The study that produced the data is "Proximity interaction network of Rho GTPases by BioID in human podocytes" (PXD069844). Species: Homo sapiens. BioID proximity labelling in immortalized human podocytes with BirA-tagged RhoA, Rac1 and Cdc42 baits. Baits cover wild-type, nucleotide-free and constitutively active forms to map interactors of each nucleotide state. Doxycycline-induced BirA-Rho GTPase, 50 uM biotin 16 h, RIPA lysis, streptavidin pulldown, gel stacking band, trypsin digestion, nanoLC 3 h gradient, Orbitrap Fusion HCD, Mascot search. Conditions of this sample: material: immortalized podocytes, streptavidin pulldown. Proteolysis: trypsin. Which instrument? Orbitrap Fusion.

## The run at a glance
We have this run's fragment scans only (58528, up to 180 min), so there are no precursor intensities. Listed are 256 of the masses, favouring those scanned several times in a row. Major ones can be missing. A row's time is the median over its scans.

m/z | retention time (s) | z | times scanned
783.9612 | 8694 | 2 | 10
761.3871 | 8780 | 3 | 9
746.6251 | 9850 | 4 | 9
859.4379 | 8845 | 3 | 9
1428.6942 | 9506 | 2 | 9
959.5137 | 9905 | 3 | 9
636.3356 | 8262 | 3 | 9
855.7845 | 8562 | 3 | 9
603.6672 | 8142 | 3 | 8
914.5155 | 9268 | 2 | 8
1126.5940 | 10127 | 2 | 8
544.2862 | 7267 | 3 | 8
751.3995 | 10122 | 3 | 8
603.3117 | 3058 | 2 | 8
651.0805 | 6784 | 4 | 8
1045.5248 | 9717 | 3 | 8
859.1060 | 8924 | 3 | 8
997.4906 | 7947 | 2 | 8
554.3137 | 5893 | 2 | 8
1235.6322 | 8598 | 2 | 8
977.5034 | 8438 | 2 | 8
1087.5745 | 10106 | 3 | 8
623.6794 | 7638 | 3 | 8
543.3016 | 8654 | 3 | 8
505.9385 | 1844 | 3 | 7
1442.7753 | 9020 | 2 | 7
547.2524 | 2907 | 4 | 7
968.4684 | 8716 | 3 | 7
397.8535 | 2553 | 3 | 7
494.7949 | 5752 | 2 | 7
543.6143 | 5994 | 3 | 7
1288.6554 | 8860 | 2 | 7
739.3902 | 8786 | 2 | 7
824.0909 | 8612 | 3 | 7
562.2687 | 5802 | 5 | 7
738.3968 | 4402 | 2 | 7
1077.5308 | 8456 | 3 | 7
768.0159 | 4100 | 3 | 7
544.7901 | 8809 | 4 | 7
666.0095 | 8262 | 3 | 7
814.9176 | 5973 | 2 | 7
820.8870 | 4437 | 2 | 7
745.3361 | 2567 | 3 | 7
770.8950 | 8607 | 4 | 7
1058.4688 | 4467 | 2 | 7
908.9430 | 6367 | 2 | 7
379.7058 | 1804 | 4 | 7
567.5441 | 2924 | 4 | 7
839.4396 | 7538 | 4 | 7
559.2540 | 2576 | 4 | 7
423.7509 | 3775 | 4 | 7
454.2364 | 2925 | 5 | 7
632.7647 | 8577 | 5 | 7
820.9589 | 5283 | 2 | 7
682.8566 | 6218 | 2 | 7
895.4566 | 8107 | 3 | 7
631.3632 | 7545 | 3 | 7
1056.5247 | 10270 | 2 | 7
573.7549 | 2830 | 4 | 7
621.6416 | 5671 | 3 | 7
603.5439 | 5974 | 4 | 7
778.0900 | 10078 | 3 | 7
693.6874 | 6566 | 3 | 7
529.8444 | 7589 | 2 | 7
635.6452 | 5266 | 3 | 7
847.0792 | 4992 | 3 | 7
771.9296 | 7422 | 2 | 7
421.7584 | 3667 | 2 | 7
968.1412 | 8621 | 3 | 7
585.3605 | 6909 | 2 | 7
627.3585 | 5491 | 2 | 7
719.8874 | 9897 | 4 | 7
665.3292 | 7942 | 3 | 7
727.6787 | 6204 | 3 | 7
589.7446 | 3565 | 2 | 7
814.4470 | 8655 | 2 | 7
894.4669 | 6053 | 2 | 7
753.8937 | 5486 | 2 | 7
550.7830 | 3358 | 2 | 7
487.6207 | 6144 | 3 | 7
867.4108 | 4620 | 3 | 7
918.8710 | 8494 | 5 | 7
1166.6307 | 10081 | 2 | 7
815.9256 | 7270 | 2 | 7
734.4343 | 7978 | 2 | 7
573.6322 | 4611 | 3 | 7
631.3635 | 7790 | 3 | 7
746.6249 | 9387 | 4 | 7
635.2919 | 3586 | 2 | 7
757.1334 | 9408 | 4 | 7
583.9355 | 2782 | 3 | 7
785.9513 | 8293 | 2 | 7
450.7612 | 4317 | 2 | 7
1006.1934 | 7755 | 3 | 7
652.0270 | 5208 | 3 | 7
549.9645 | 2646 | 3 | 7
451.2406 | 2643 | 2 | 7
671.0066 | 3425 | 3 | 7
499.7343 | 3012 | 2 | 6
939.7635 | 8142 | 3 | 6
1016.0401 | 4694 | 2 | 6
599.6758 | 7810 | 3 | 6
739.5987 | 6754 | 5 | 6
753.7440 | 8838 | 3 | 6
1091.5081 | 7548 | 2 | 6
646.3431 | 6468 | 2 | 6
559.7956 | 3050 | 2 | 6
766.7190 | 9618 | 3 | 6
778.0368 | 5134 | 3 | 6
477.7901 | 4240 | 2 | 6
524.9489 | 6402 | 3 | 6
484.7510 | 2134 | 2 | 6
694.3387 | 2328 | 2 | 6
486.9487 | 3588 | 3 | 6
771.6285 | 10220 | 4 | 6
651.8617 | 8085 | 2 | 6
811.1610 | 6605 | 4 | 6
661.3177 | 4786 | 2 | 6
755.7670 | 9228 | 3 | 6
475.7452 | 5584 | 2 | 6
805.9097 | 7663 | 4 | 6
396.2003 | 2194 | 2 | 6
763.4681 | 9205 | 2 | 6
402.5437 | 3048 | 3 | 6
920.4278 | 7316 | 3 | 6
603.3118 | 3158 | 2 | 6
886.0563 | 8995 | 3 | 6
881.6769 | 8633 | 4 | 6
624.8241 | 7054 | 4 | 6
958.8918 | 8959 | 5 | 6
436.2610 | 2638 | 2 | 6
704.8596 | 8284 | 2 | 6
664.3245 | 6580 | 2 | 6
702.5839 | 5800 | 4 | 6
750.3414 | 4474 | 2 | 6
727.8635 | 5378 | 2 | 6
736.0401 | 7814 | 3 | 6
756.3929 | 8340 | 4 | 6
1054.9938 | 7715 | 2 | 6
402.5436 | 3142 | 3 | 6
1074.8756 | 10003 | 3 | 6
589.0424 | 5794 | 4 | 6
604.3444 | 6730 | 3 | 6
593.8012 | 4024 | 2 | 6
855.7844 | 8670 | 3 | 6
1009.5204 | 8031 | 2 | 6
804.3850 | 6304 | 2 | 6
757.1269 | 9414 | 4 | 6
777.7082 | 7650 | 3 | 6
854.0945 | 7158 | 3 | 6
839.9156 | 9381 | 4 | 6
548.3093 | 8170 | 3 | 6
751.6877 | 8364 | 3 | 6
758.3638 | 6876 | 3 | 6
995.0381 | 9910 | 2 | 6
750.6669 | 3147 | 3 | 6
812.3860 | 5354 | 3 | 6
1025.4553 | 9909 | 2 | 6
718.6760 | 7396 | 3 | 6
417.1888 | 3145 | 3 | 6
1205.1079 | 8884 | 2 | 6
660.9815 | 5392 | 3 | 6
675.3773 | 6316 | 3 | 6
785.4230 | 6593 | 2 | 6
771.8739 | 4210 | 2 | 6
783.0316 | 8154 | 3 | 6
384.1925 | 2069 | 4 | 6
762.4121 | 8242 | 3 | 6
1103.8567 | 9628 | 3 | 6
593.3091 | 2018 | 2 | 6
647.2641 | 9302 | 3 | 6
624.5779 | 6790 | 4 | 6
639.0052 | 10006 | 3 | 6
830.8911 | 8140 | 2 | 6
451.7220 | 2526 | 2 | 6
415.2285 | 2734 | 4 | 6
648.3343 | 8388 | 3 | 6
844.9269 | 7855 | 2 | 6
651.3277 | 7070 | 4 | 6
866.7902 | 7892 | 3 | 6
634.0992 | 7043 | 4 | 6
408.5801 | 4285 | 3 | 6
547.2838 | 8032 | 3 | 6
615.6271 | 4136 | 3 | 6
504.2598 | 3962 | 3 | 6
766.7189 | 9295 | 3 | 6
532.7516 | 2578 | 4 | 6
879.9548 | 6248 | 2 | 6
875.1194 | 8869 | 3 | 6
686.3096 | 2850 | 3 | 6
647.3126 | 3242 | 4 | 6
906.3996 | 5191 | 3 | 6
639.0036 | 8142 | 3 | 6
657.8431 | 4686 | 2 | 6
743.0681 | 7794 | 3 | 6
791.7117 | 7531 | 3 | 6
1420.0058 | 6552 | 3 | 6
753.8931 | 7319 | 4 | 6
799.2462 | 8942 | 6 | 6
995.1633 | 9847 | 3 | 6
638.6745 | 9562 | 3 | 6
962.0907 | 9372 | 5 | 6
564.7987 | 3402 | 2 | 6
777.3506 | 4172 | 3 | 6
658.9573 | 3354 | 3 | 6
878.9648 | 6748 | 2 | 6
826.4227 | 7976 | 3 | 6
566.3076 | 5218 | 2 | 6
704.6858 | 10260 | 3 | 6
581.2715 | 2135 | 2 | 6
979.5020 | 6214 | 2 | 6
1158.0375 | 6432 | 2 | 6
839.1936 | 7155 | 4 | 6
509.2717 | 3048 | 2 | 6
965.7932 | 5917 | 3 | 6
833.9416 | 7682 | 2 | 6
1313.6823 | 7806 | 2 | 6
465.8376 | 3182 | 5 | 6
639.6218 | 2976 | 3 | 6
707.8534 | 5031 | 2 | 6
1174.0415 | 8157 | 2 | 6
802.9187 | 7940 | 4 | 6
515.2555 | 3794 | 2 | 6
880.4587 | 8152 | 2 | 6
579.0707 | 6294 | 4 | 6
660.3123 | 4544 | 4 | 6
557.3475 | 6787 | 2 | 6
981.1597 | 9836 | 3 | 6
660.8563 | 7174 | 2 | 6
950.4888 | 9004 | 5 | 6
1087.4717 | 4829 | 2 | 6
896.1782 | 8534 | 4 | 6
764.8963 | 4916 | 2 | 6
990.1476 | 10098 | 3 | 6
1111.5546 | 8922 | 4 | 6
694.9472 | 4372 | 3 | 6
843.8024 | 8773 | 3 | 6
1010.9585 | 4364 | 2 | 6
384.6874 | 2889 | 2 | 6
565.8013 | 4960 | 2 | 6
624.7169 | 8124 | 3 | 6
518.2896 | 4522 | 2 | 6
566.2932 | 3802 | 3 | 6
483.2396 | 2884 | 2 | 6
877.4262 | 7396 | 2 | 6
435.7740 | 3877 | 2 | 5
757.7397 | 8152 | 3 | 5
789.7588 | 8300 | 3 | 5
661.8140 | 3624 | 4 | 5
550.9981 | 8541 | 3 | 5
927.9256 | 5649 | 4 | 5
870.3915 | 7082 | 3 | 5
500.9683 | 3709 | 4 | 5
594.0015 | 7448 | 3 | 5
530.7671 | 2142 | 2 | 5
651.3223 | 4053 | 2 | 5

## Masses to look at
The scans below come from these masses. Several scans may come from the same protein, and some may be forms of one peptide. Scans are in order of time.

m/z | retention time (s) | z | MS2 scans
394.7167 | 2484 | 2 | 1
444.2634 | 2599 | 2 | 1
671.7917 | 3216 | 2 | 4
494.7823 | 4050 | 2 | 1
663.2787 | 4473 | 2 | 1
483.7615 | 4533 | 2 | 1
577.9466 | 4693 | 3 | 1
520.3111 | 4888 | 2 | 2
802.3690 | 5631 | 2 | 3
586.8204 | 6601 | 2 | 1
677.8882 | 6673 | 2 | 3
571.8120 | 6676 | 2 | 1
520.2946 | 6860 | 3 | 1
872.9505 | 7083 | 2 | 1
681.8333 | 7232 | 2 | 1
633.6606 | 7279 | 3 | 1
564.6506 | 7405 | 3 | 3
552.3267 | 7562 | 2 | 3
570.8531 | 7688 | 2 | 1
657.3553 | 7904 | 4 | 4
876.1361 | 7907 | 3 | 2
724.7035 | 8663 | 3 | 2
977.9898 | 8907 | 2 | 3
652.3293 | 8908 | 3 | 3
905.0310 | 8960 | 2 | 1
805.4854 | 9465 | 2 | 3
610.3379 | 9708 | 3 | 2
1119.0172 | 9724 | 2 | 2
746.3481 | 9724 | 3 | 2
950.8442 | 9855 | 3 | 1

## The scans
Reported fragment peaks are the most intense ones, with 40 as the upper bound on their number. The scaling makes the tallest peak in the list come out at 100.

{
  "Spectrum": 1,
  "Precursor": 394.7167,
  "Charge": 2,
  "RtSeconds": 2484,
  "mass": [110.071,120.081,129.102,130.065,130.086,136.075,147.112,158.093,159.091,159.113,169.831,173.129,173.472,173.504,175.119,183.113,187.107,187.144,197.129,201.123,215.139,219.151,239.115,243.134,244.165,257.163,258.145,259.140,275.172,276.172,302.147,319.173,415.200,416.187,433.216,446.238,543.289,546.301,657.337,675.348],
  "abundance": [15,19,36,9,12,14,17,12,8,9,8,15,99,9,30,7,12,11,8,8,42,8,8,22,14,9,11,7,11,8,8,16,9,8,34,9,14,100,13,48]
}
Call: LELNSGR 0.90
Peak assignments: y1-NH3+ 158.093, y1+ 175.119, a2+ 215.139, b2+ 243.134, y3-NH3+ 302.147, y3+ 319.173, y4-H2O+ 415.200, y4-NH3+ 416.187, y4+ 433.216, y5+ 546.301, y6-H2O+ 657.337, y6+ 675.348

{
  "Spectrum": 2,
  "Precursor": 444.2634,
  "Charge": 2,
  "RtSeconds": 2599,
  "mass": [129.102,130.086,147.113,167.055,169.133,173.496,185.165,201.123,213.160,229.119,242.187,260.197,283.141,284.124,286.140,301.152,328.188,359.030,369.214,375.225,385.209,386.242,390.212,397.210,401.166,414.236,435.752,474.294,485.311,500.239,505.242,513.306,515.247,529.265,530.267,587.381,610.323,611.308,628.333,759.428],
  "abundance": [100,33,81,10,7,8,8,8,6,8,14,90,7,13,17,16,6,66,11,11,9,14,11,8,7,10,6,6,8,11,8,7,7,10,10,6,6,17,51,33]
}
Call: KGDIVDIK 0.99
Peak assignments: y1-H2O+ 129.102, y1-NH3+ 130.086, y1+ 147.113, internal-IV-CO 185.165, internal-DI-CO 201.123, internal-IV 213.160, internal-DI 229.119, y2-H2O+ 242.187, y2+ 260.197, b3-H2O+ 283.141, b3-NH3+ 284.124, internal-GDI 286.140, b3+ 301.152, internal-DIV 328.188, y3+ 375.225, internal-GDIV 385.209, a4+ 386.242, b4-NH3+ 397.210, b4+ 414.236, precursor-NH3++ 435.752, y4+ 474.294, a5+ 485.311, b5+ 513.306, y5+ 587.381, b6-H2O+ 610.323, b6-NH3+ 611.308, b6+ 628.333, y7+ 759.428

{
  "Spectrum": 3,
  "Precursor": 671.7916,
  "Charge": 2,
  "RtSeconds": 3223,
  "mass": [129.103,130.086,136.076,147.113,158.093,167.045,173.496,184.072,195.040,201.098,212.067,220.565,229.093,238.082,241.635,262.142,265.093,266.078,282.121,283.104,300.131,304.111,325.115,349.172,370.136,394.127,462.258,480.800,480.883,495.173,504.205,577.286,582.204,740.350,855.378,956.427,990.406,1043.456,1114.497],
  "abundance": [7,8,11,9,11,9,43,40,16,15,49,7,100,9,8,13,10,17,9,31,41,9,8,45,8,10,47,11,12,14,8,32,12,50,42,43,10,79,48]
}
Call: NNASTDYDLSDK 0.99
Peak assignments: y1-H2O+ 129.103, y1-NH3+ 130.086, Imm-Y 136.076, y1+ 147.113, a2+ 201.098, b2-NH3+ 212.067, b2+ 229.093, y2+ 262.142, b3-H2O+ 282.121, b3-NH3+ 283.104, b3+ 300.131, y3+ 349.172, b4-NH3+ 370.136, internal-DYD 394.127, y4+ 462.258, internal-TDYD 495.173, y5+ 577.286, y6+ 740.350, y7+ 855.378, y8+ 956.427, y9+ 1043.456, y10+ 1114.497

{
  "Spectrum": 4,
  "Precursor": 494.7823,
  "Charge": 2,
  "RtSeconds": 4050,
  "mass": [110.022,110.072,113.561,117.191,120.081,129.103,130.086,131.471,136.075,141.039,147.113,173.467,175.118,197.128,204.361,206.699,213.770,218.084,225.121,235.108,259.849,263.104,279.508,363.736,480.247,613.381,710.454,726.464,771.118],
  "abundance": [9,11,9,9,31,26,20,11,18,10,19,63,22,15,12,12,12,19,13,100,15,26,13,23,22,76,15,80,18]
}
Call: FDLNKPVR 0.40
Peak assignments: Imm-F 120.081, y1+ 175.118, internal-PV 197.128, a2+ 235.108, b2+ 263.104, y6++ 363.736, y5+ 613.381, y6+ 726.464

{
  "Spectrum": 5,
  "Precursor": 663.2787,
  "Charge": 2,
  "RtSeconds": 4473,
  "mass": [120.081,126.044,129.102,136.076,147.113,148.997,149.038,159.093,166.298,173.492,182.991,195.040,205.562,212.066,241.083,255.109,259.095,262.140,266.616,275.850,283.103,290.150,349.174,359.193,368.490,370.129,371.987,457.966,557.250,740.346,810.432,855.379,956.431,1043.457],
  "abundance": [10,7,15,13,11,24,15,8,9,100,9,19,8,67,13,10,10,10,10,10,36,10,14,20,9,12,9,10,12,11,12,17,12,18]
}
Call: N[Ammonia-loss]NASTDYDLSDK 0.35; or NN[Ammonia-loss]ASTDYDLSDK 0.35
The doubt is over which residue is modified.
Peak assignments under the best match: y1-H2O+ 129.102, Imm-Y 136.076, y1+ 147.113, b2-NH3+ 195.040, b2+ 212.066, a3+ 255.109, y2+ 262.140, b3+ 283.103, y3+ 349.174, b4+ 370.129, y6+ 740.346, y7+ 855.379, y8+ 956.431, y9+ 1043.457

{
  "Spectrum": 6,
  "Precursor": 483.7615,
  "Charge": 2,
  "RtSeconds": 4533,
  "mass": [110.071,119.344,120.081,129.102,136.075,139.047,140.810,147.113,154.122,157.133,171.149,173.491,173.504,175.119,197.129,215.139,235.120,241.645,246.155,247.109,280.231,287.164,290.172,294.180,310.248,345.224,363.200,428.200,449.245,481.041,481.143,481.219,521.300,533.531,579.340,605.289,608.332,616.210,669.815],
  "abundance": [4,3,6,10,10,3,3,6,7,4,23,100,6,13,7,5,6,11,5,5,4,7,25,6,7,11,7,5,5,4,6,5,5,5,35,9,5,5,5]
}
Call: [Gln->pyro-Glu]-QYLPHVAR 0.85
Peak assignments: Imm-H 110.071, Imm-Y 136.075, y1+ 175.119, y4++ 241.645, y2+ 246.155, a2+ 247.109, y5++ 290.172, y3+ 345.224, y5+ 579.340

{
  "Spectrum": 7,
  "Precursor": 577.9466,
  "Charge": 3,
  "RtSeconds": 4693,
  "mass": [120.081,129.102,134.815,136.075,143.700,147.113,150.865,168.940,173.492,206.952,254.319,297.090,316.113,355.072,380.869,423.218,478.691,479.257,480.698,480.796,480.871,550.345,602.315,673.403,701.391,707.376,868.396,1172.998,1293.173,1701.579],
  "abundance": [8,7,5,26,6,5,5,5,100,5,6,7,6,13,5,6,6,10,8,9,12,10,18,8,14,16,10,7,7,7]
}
Call: KSSGEIVYC[Carboxymethyl]GQVFEK 0.90
Peak assignments: Imm-F 120.081, y1-H2O+ 129.102, Imm-Y 136.075, y1+ 147.113, y3+ 423.218, b6+ 602.315, b7+ 701.391, y6+ 707.376, y7+ 868.396

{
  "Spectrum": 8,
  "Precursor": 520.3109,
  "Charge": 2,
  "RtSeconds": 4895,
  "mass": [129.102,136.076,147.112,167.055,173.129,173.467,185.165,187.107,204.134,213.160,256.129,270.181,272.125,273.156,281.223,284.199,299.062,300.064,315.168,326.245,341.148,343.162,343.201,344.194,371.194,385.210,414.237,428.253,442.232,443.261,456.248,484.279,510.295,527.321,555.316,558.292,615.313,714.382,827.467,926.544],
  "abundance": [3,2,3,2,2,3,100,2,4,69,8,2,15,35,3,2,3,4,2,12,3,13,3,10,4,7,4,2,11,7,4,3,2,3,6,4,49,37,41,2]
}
Call: LVLVGDAS[Dehydrated]VGK 0.70; or LVLVGD[Dehydrated]ASVGK 0.15
The doubt is over which residue is modified.
Peak assignments under the best match: y1-H2O+ 129.102, y1+ 147.112, a2+ 185.165, y2-NH3+ 187.107, y2+ 204.134, b2+ 213.160, internal-LVG 270.181, internal-VGD 272.125, b3+ 326.245, internal-VGDA 343.162, internal-LVGD 385.210, y9++ 414.237, y5+ 443.261, y6+ 558.292, y7+ 615.313, y8+ 714.382, y9+ 827.467, y10+ 926.544

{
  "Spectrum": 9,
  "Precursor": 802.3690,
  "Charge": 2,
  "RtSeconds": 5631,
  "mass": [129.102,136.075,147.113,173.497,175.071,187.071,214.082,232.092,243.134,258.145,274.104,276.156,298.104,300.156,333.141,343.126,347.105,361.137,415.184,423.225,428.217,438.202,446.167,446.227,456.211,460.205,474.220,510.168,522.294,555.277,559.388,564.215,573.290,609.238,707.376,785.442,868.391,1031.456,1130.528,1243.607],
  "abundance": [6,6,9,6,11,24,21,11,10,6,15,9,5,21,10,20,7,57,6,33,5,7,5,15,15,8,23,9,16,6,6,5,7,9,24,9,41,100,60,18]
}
Against scan 7, the neutral mass is about 128.09 Da lighter. Shared peaks include that scan's y1+, y3+, y6+ and y7+. Moved by the same mass: scan 7's b6+ to 474.220 (b5+ here), b7+ to 573.290 (b6+ here).
Call: SSGEIVYC[Carboxymethyl]GQVFEK 0.99
Peak assignments: y1-H2O+ 129.102, Imm-Y 136.075, y1+ 147.113, b2+ 175.071, internal-GE 187.071, b3-H2O+ 214.082, b3+ 232.092, internal-EI 243.134, y2-H2O+ 258.145, internal-SGE 274.104, y2+ 276.156, internal-GEI 300.156, a4+ 333.141, b4-H2O+ 343.126, internal-C[Carboxymethyl]GQ 347.105, b4+ 361.137, y3+ 423.225, a5+ 446.227, b5-H2O+ 456.211, b5+ 474.220, internal-YC[Carboxymethyl]GQ 510.168, y4+ 522.294, b6-H2O+ 555.277, b6+ 573.290, y6+ 707.376, y7+ 868.391, y8+ 1031.456, y9+ 1130.528, y10+ 1243.607

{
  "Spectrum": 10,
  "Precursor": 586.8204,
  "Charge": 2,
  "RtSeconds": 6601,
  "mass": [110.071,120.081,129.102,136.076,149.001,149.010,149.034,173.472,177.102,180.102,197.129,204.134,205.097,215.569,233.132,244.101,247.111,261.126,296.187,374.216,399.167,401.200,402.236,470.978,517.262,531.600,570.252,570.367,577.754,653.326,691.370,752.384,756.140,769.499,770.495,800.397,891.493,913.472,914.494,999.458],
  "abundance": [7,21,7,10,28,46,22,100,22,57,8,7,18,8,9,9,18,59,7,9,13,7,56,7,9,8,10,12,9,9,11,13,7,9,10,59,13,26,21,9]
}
Call: unassigned

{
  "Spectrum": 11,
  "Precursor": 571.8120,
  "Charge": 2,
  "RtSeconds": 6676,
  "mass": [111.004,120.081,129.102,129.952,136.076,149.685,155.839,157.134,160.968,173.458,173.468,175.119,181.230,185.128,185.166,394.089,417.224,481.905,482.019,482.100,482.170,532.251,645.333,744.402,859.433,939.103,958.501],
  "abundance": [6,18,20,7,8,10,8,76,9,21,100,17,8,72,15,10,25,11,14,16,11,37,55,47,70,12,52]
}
Call: AIVDVIDQNR 0.99
Peak assignments: a2+ 157.134, y1+ 175.119, b2+ 185.128, y3+ 417.224, y4+ 532.251, y5+ 645.333, y6+ 744.402, y7+ 859.433, y8+ 958.501

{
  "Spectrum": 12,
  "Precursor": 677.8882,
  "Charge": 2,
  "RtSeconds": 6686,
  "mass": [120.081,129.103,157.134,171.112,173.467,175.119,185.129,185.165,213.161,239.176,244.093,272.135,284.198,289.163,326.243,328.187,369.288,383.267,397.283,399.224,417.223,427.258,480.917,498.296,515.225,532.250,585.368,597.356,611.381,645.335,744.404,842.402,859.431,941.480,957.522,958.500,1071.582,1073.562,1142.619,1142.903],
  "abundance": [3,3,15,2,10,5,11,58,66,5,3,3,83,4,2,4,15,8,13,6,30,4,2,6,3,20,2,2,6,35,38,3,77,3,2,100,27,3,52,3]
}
Against scan 11, the neutral mass is about 212.15 Da heavier. Shared peaks include scan 11's y1+, y3+, y4+, y5+, y6+, y7+ and y8+. Moved by the same mass: that scan's b2+ to 397.283 (b4+ here).
Call: LVAIVDVIDQNR 0.99
Peak assignments: internal-AI-CO 157.134, internal-VA 171.112, y1+ 175.119, internal-AI 185.129, a2+ 185.165, b2+ 213.161, internal-DQ 244.093, y2-NH3+ 272.135, b3+ 284.198, y2+ 289.163, internal-IVD 328.187, a4+ 369.288, internal-VAIV 383.267, b4+ 397.283, internal-AIVD 399.224, y3+ 417.223, internal-IVDV 427.258, y4-NH3+ 515.225, y4+ 532.250, b6+ 611.381, y5+ 645.335, y6+ 744.404, y7-NH3+ 842.402, y7+ 859.431, y8-NH3+ 941.480, y8+ 958.500, y9+ 1071.582, y10+ 1142.619

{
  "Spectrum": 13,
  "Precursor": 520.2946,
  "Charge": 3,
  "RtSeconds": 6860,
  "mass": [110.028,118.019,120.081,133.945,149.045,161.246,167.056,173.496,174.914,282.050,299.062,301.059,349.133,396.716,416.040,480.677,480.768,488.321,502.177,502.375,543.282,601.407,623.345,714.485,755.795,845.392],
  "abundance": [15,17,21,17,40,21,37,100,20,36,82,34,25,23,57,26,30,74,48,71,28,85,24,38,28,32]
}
Call: IHHDVNELLSLLR 0.90
Peak assignments: y4+ 488.321, y5+ 601.407, y6+ 714.485, b7+ 845.392

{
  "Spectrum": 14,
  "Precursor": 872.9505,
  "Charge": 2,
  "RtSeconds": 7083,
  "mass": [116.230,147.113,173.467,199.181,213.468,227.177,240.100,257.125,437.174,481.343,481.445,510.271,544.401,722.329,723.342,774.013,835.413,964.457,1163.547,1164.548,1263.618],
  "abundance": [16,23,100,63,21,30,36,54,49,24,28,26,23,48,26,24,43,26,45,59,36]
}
Call: LIQQVAQEIWVC[Carboxymethyl]EK 0.99
Peak assignments: y1+ 147.113, a2+ 199.181, b2+ 227.177, internal-QQ 257.125, y3+ 437.174, y5+ 722.329, y6+ 835.413, y7+ 964.457, y9+ 1163.547, y9+ 13C 1164.548

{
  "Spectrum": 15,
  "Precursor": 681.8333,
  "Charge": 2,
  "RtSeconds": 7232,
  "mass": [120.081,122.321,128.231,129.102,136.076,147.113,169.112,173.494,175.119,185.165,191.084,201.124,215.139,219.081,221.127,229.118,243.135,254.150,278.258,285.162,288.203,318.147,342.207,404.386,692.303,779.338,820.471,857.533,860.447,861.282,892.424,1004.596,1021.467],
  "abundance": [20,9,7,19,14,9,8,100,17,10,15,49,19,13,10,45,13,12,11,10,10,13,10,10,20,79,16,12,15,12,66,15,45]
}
Call: DLLELSC[Carboxymethyl]NELR 0.99
Peak assignments: y1+ 175.119, a2+ 201.124, internal-LE-CO 215.139, b2+ 229.118, internal-LE 243.135, y2+ 288.203, b3+ 342.207, y5+ 692.303, y6+ 779.338, y7+ 892.424, y8+ 1021.467

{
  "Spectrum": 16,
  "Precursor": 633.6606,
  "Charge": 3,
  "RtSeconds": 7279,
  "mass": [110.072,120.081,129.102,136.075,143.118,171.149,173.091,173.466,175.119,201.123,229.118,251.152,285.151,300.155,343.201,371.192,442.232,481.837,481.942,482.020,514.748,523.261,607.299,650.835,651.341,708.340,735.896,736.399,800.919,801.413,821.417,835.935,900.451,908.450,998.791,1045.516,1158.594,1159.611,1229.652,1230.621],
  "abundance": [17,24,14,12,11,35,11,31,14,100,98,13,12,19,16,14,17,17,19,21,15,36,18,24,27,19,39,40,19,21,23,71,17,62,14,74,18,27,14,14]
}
Call: VEAEGLAALHSLTAC[Carboxymethyl]LSR 0.99
Peak assignments: Imm-H 110.072, internal-TA 173.091, y1+ 175.119, a2+ 201.123, b2+ 229.118, internal-LH 251.152, b3+ 300.155, internal-AEGL 371.192, y9-NH3++ 514.748, y9++ 523.261, y5+ 607.299, y12++ 650.835, y12++ 13C 651.341, y6+ 708.340, y14++ 735.896, y14++ 13C 736.399, y7+ 821.417, y16++ 835.935, y17++ 900.451, y8+ 908.450, y9+ 1045.516, y10+ 1158.594, y11+ 1229.652

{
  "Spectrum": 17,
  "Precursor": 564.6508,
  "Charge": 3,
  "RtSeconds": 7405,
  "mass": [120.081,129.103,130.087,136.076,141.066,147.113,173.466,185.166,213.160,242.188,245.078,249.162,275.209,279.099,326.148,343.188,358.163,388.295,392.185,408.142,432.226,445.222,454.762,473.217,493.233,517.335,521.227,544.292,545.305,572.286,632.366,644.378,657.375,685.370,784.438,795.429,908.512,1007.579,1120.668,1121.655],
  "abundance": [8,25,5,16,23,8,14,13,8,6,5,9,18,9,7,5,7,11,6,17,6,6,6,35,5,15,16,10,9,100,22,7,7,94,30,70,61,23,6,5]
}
Call: unassigned

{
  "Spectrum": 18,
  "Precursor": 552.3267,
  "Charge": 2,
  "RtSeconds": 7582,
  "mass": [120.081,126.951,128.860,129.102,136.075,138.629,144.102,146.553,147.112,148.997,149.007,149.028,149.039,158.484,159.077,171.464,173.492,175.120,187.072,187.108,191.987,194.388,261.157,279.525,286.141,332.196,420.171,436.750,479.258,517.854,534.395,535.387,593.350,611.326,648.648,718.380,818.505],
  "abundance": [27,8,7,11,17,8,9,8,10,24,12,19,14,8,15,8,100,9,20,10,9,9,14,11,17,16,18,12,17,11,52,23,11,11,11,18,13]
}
Call: DAVLLLFANK 0.99
Peak assignments: Imm-F 120.081, y1-H2O+ 129.102, y1+ 147.112, a2+ 159.077, b2+ 187.072, y2+ 261.157, b3+ 286.141, y3+ 332.196, y4+ 479.258, y7+ 818.505

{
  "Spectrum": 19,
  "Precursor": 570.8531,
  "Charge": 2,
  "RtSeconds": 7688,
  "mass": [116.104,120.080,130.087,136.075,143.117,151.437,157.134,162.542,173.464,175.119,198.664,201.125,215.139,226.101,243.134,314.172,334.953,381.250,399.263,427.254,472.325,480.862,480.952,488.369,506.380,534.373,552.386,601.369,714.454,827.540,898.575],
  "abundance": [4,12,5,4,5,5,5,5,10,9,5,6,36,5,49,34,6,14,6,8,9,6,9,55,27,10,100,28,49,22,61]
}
Call: LEALLELALR 0.99
Peak assignments: y1+ 175.119, a2+ 215.139, b2+ 243.134, b3+ 314.172, a4+ 399.263, b4+ 427.254, y4+ 472.325, y5+ 601.369, y6+ 714.454, y7+ 827.540, y8+ 898.575

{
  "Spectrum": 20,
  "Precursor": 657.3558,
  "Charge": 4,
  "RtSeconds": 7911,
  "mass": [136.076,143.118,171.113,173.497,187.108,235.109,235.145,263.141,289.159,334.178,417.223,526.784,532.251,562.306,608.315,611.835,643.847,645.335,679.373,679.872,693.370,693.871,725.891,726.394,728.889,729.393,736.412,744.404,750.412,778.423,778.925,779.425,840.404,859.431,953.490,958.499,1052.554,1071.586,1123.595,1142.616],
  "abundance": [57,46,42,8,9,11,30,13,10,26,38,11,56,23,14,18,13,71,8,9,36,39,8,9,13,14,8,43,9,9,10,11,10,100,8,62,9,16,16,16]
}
Compared with scan 12, this peptide measures about 1271.63 Da heavier. The peaks in common include that scan's y3+, y4+, y5+, y6+, y7+, y8+, y9+ and y10+.
Call: VAYVSFGPHAGK[Carboxymethyl]LVAIVDVIDQNR 0.65
Peak assignments: Imm-Y 136.076, a2+ 143.118, b2+ 171.113, internal-VS 187.108, internal-AY 235.109, internal-YV-CO 235.145, internal-YV 263.141, b3+ 334.178, y3+ 417.223, y4+ 532.251, y5+ 645.335, b13++ 693.370, b13++ 13C 693.871, y6-H2O+ 726.394, y6+ 744.404, b15++ 778.423, b15++ 13C 778.925, b15++ 13C2 779.425, y7+ 859.431, y8+ 958.499, y9+ 1071.586, y10+ 1142.616

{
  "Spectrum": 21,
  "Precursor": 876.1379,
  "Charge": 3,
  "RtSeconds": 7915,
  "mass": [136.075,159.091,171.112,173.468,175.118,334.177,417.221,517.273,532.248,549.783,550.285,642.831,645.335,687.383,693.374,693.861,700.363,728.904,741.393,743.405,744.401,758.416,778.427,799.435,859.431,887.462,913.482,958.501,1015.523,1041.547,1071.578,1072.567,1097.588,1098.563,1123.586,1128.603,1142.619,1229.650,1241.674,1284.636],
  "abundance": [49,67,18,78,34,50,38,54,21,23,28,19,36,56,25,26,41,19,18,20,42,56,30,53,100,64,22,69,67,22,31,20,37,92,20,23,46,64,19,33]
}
Against scan 12, this peptide measures about 1271.63 Da heavier. Shared peaks include that scan's y3+, y4+, y5+, y6+, y7+, y8+, y9+ and y10+.
Call: VAYVSFGPHAGK[Carboxymethyl]LVAIVDVIDQNR 0.65
Peak assignments: Imm-Y 136.075, b2+ 171.112, y1+ 175.118, b3+ 334.177, y3+ 417.221, y4+ 532.248, y5+ 645.335, b13++ 693.374, y6+ 744.401, b15++ 778.427, y14++ 799.435, y7+ 859.431, y8+ 958.501, y9+ 1071.578, y20++ 1097.588, y10+ 1142.619, y11+ 1241.674

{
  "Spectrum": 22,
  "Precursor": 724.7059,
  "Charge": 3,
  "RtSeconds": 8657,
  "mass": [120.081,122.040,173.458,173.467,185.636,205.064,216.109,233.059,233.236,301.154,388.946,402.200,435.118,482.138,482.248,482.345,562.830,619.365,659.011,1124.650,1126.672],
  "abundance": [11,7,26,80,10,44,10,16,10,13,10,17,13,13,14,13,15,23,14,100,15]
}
Call: AC[Carboxymethyl]DSVTSNVLPLLLEQFHK 0.60
Peak assignments: Imm-F 120.081, a2+ 205.064, b2+ 233.059, internal-VTSN 402.200, b4+ 435.118, y9++ 562.830, y10++ 619.365, y9+ 1124.650

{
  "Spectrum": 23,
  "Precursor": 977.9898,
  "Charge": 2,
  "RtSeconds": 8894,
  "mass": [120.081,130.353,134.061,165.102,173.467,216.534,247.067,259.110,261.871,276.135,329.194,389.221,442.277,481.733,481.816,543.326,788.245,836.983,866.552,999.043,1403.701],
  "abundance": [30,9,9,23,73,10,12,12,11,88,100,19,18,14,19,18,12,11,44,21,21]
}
Call: FQIYFDNC[Carboxymethyl]PLLTIPGR 0.90
Peak assignments: Imm-F 120.081, b2-NH3+ 259.110, b2+ 276.135, y3+ 329.194, b3+ 389.221, y4+ 442.277, y5+ 543.326, y8+ 866.552, y12+ 1403.701

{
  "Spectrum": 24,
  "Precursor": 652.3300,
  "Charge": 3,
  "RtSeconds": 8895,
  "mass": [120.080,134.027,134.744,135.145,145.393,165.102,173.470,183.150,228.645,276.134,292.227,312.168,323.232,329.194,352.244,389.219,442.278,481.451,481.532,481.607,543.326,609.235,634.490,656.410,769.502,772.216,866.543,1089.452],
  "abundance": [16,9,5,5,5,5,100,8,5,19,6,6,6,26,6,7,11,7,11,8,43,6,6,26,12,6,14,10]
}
The same neutral mass as scan 23, in a different charge state and at about the same time. The peaks in common include that scan's b2+, b3+, y3+, y4+, y5+ and y8+.
Call: FQIYFDNC[Carboxymethyl]PLLTIPGR 0.99
Peak assignments: Imm-F 120.080, y3++ 165.102, b2+ 276.134, y3-NH3+ 312.168, y3+ 329.194, b3+ 389.219, y4+ 442.278, y5+ 543.326, y6+ 656.410, y7+ 769.502, y8+ 866.543

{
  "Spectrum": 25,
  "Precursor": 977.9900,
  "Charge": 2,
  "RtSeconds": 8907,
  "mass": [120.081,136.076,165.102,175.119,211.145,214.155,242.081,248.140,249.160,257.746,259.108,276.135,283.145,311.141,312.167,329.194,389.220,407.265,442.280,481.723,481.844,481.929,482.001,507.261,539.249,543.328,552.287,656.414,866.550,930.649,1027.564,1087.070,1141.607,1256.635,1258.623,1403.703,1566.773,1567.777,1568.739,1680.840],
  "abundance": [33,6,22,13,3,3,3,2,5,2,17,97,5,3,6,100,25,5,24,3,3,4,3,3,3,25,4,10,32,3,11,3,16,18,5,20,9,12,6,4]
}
Same precursor as scan 23 and at about the same time. Shared peaks include that scan's b2+, b3+, y3+, y4+, y5+, y8+ and y12+.
Call: FQIYFDNC[Carboxymethyl]PLLTIPGR 0.99
Peak assignments: Imm-F 120.081, Imm-Y 136.076, y1+ 175.119, internal-PL 211.145, a2+ 248.140, b2-NH3+ 259.108, b2+ 276.135, internal-YF-CO 283.145, internal-YF 311.141, y3-NH3+ 312.167, y3+ 329.194, b3+ 389.220, y4+ 442.280, internal-IYFD 539.249, y5+ 543.328, b4+ 552.287, y6+ 656.414, y8+ 866.550, y9+ 1027.564, y10+ 1141.607, y11+ 1256.635, y12+ 1403.703, y13+ 1566.773, y13+ 13C 1567.777

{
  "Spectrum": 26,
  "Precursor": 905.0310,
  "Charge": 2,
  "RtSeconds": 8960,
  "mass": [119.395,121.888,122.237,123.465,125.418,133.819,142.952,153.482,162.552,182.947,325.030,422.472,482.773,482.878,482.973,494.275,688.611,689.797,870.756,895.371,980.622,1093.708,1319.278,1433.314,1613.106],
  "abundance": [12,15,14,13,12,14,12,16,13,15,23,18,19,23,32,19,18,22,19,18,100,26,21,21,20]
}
Call: ALSLC[Carboxymethyl]VALPPGLAVSVLK 0.60
Peak assignments: y10+ 980.622, y11+ 1093.708

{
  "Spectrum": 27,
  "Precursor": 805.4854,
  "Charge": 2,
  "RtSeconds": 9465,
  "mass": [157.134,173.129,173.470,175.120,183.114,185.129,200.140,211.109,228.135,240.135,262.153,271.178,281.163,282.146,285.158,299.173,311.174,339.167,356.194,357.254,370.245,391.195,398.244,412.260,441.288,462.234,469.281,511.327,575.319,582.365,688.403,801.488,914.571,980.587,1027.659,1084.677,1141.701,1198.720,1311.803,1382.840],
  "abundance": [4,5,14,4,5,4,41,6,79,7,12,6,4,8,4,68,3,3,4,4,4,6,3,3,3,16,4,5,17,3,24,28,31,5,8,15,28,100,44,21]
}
Call: NLALGGGLLLLLAESR 0.99
Peak assignments: internal-LA-CO 157.134, y1+ 175.120, internal-LA 185.129, a2+ 200.140, b2-NH3+ 211.109, b2+ 228.135, y2+ 262.153, a3+ 271.178, b3-H2O+ 281.163, b3-NH3+ 282.146, internal-LGGG 285.158, b3+ 299.173, y3+ 391.195, b4+ 412.260, a5+ 441.288, y4+ 462.234, b5+ 469.281, y5+ 575.319, y6+ 688.403, y7+ 801.488, y8+ 914.571, y9+ 1027.659, y10+ 1084.677, y11+ 1141.701, y12+ 1198.720, y13+ 1311.803, y14+ 1382.840

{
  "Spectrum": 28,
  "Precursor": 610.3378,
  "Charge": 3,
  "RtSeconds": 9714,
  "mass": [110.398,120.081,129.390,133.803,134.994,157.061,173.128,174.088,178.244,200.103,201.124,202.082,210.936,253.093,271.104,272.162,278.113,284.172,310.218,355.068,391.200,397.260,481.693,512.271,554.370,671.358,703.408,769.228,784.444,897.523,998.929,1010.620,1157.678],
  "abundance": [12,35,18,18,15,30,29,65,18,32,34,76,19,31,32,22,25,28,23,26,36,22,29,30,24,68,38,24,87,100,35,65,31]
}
Call: NSSLAGAAFLLLC[Carboxymethyl]LLHK 0.99
Peak assignments: Imm-F 120.081, internal-SL-CO 173.128, a2+ 174.088, internal-AGA 200.103, internal-SL 201.124, b2+ 202.082, b3-H2O+ 271.104, internal-SLA 272.162, y2+ 284.172, y3+ 397.260, y5+ 671.358, y6+ 784.444, y7+ 897.523, y8+ 1010.620, y9+ 1157.678

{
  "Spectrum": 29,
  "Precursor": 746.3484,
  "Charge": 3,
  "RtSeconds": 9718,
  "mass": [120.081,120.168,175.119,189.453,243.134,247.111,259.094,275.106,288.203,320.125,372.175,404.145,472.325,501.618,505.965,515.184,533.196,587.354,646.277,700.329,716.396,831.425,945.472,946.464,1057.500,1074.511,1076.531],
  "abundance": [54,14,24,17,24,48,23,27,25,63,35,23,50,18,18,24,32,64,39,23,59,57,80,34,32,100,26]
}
Call: C[Carboxymethyl]LEELVFGDVENDEDALLR 0.99
Peak assignments: Imm-F 120.081, y1+ 175.119, internal-LE 243.134, a2+ 247.111, internal-EE 259.094, b2+ 275.106, y2+ 288.203, internal-FGD 320.125, internal-LEE 372.175, b3+ 404.145, y4+ 472.325, b4-H2O+ 515.184, b4+ 533.196, y5+ 587.354, b5+ 646.277, y6+ 716.396, y7+ 831.425, y8+ 945.472, y9-NH3+ 1057.500, y9+ 1074.511

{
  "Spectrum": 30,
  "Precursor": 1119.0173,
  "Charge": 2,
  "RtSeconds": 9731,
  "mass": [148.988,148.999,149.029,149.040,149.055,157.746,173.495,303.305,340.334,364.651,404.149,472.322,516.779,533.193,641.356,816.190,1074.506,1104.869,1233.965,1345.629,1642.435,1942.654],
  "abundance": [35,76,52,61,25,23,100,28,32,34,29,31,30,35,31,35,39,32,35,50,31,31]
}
The same neutral mass as scan 29, at another charge and at about the same time. Recurring here: scan 29's b3+, b4+, y4+ and y9+.
Call: C[Carboxymethyl]LEELVFGDVENDEDALLR 0.90
Peak assignments: b3+ 404.149, y4+ 472.322, b4+ 533.193, y9+ 1074.506, y12+ 1345.629

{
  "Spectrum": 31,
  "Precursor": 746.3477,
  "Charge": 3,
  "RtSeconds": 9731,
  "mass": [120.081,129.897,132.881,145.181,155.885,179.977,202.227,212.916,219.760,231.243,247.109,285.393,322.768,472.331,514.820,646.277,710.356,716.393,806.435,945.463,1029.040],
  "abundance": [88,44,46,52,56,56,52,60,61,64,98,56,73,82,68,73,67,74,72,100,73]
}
Same precursor as scan 29 and at about the same time. Shared peaks include that scan's b5+, y4+, y6+ and y8+.
Call: C[Carboxymethyl]LEELVFGDVENDEDALLR 0.60
Peak assignments: Imm-F 120.081, a2+ 247.109, y4+ 472.331, b5+ 646.277, y6+ 716.393, y8+ 945.463

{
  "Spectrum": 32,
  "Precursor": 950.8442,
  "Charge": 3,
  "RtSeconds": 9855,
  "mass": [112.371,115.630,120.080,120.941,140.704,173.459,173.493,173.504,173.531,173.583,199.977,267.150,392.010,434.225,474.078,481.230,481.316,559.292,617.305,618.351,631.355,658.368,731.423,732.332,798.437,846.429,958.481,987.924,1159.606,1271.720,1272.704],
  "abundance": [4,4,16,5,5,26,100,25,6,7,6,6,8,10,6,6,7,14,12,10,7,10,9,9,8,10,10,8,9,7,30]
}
Call: AIM[Oxidation]NLVTGVTSLTFNPTTEILAIASEK 0.60
Peak assignments: Imm-F 120.080, y3-NH3++ 173.583, y4+ 434.225, b5+ 559.292, y6+ 618.351, b6+ 658.368, y7+ 731.423, y12+ 1272.704

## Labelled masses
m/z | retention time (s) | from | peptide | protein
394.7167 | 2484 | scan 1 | LELNSGR | ABCF2
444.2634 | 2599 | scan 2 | KGDIVDIK | RPL21
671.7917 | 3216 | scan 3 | NNASTDYDLSDK | RPL3
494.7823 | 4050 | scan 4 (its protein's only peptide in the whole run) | FDLNKPVR (only a guess) | ANKFY1, if the peptide is right (rests on one peptide)
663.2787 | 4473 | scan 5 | N[Ammonia-loss]NASTDYDLSDK (only a guess) | RPL3, if the peptide is right
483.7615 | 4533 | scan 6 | [Gln->pyro-Glu]-QYLPHVAR | SURF4
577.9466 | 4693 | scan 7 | KSSGEIVYC[Carboxymethyl]GQVFEK | RPL18A
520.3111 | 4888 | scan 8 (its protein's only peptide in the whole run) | LVLVGDAS[Dehydrated]VGK (site uncertain) | RAB43 (rests on one peptide)
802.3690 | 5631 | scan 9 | SSGEIVYC[Carboxymethyl]GQVFEK | RPL18A
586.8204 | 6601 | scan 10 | unlabelled | -
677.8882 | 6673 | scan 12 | LVAIVDVIDQNR | RPL14
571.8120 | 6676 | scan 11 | AIVDVIDQNR | RPL14
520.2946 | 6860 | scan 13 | IHHDVNELLSLLR | TUBGCP2
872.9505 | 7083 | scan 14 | LIQQVAQEIWVC[Carboxymethyl]EK | ABCF2
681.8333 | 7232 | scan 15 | DLLELSC[Carboxymethyl]NELR | SPECC1
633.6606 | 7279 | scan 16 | VEAEGLAALHSLTAC[Carboxymethyl]LSR | MMS19
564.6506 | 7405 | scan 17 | unlabelled | -
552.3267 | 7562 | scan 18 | DAVLLLFANK | ARF4
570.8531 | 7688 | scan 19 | LEALLELALR | TUBGCP2
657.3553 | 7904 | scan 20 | VAYVSFGPHAGK[Carboxymethyl]LVAIVDVIDQNR (uncertain) | RPL14, if the peptide is right
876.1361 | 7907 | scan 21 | VAYVSFGPHAGK[Carboxymethyl]LVAIVDVIDQNR (uncertain) | RPL14, if the peptide is right
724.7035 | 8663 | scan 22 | AC[Carboxymethyl]DSVTSNVLPLLLEQFHK (uncertain) | MMS19, if the peptide is right
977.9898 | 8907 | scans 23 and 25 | FQIYFDNC[Carboxymethyl]PLLTIPGR | DHX15
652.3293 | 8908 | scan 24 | FQIYFDNC[Carboxymethyl]PLLTIPGR | DHX15
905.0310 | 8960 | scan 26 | ALSLC[Carboxymethyl]VALPPGLAVSVLK (uncertain) | MMS19, if the peptide is right
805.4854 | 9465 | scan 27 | NLALGGGLLLLLAESR | SURF4
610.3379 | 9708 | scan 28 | NSSLAGAAFLLLC[Carboxymethyl]LLHK | ABCD3
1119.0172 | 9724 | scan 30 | C[Carboxymethyl]LEELVFGDVENDEDALLR | UTP18
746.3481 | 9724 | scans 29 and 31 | C[Carboxymethyl]LEELVFGDVENDEDALLR | UTP18
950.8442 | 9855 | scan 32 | AIM[Oxidation]NLVTGVTSLTFNPTTEILAIASEK (uncertain) | UTP18, if the peptide is right

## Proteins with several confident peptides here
- Scans 1 and 14: 2 peptides of ATP-binding cassette sub-family F member 2 (ABCF2, Q9UG63). These scans cover residues 106-112 and 575-588 of its 623 residues.
- Scans 6 and 27: 2 peptides of Surfeit locus protein 4 (SURF4, O15260). These scans cover residues 23-30 and 120-135 of its 269 residues.
- Scans 7 and 9: 2 peptides of Large ribosomal subunit protein eL20 (RPL18A, Q02543). These scans cover residues 56-70 of its 176 residues.
- Scans 11 and 12: 2 peptides of Large ribosomal subunit protein eL14 (RPL14, P50914). These scans cover residues 24-35 of its 215 residues. Scans 20 and 21 may belong here too.
- Scans 13 and 19: 2 peptides of Gamma-tubulin complex component 2 (TUBGCP2, Q9BSJ2). These scans cover residues 6-18 and 551-560 of its 902 residues.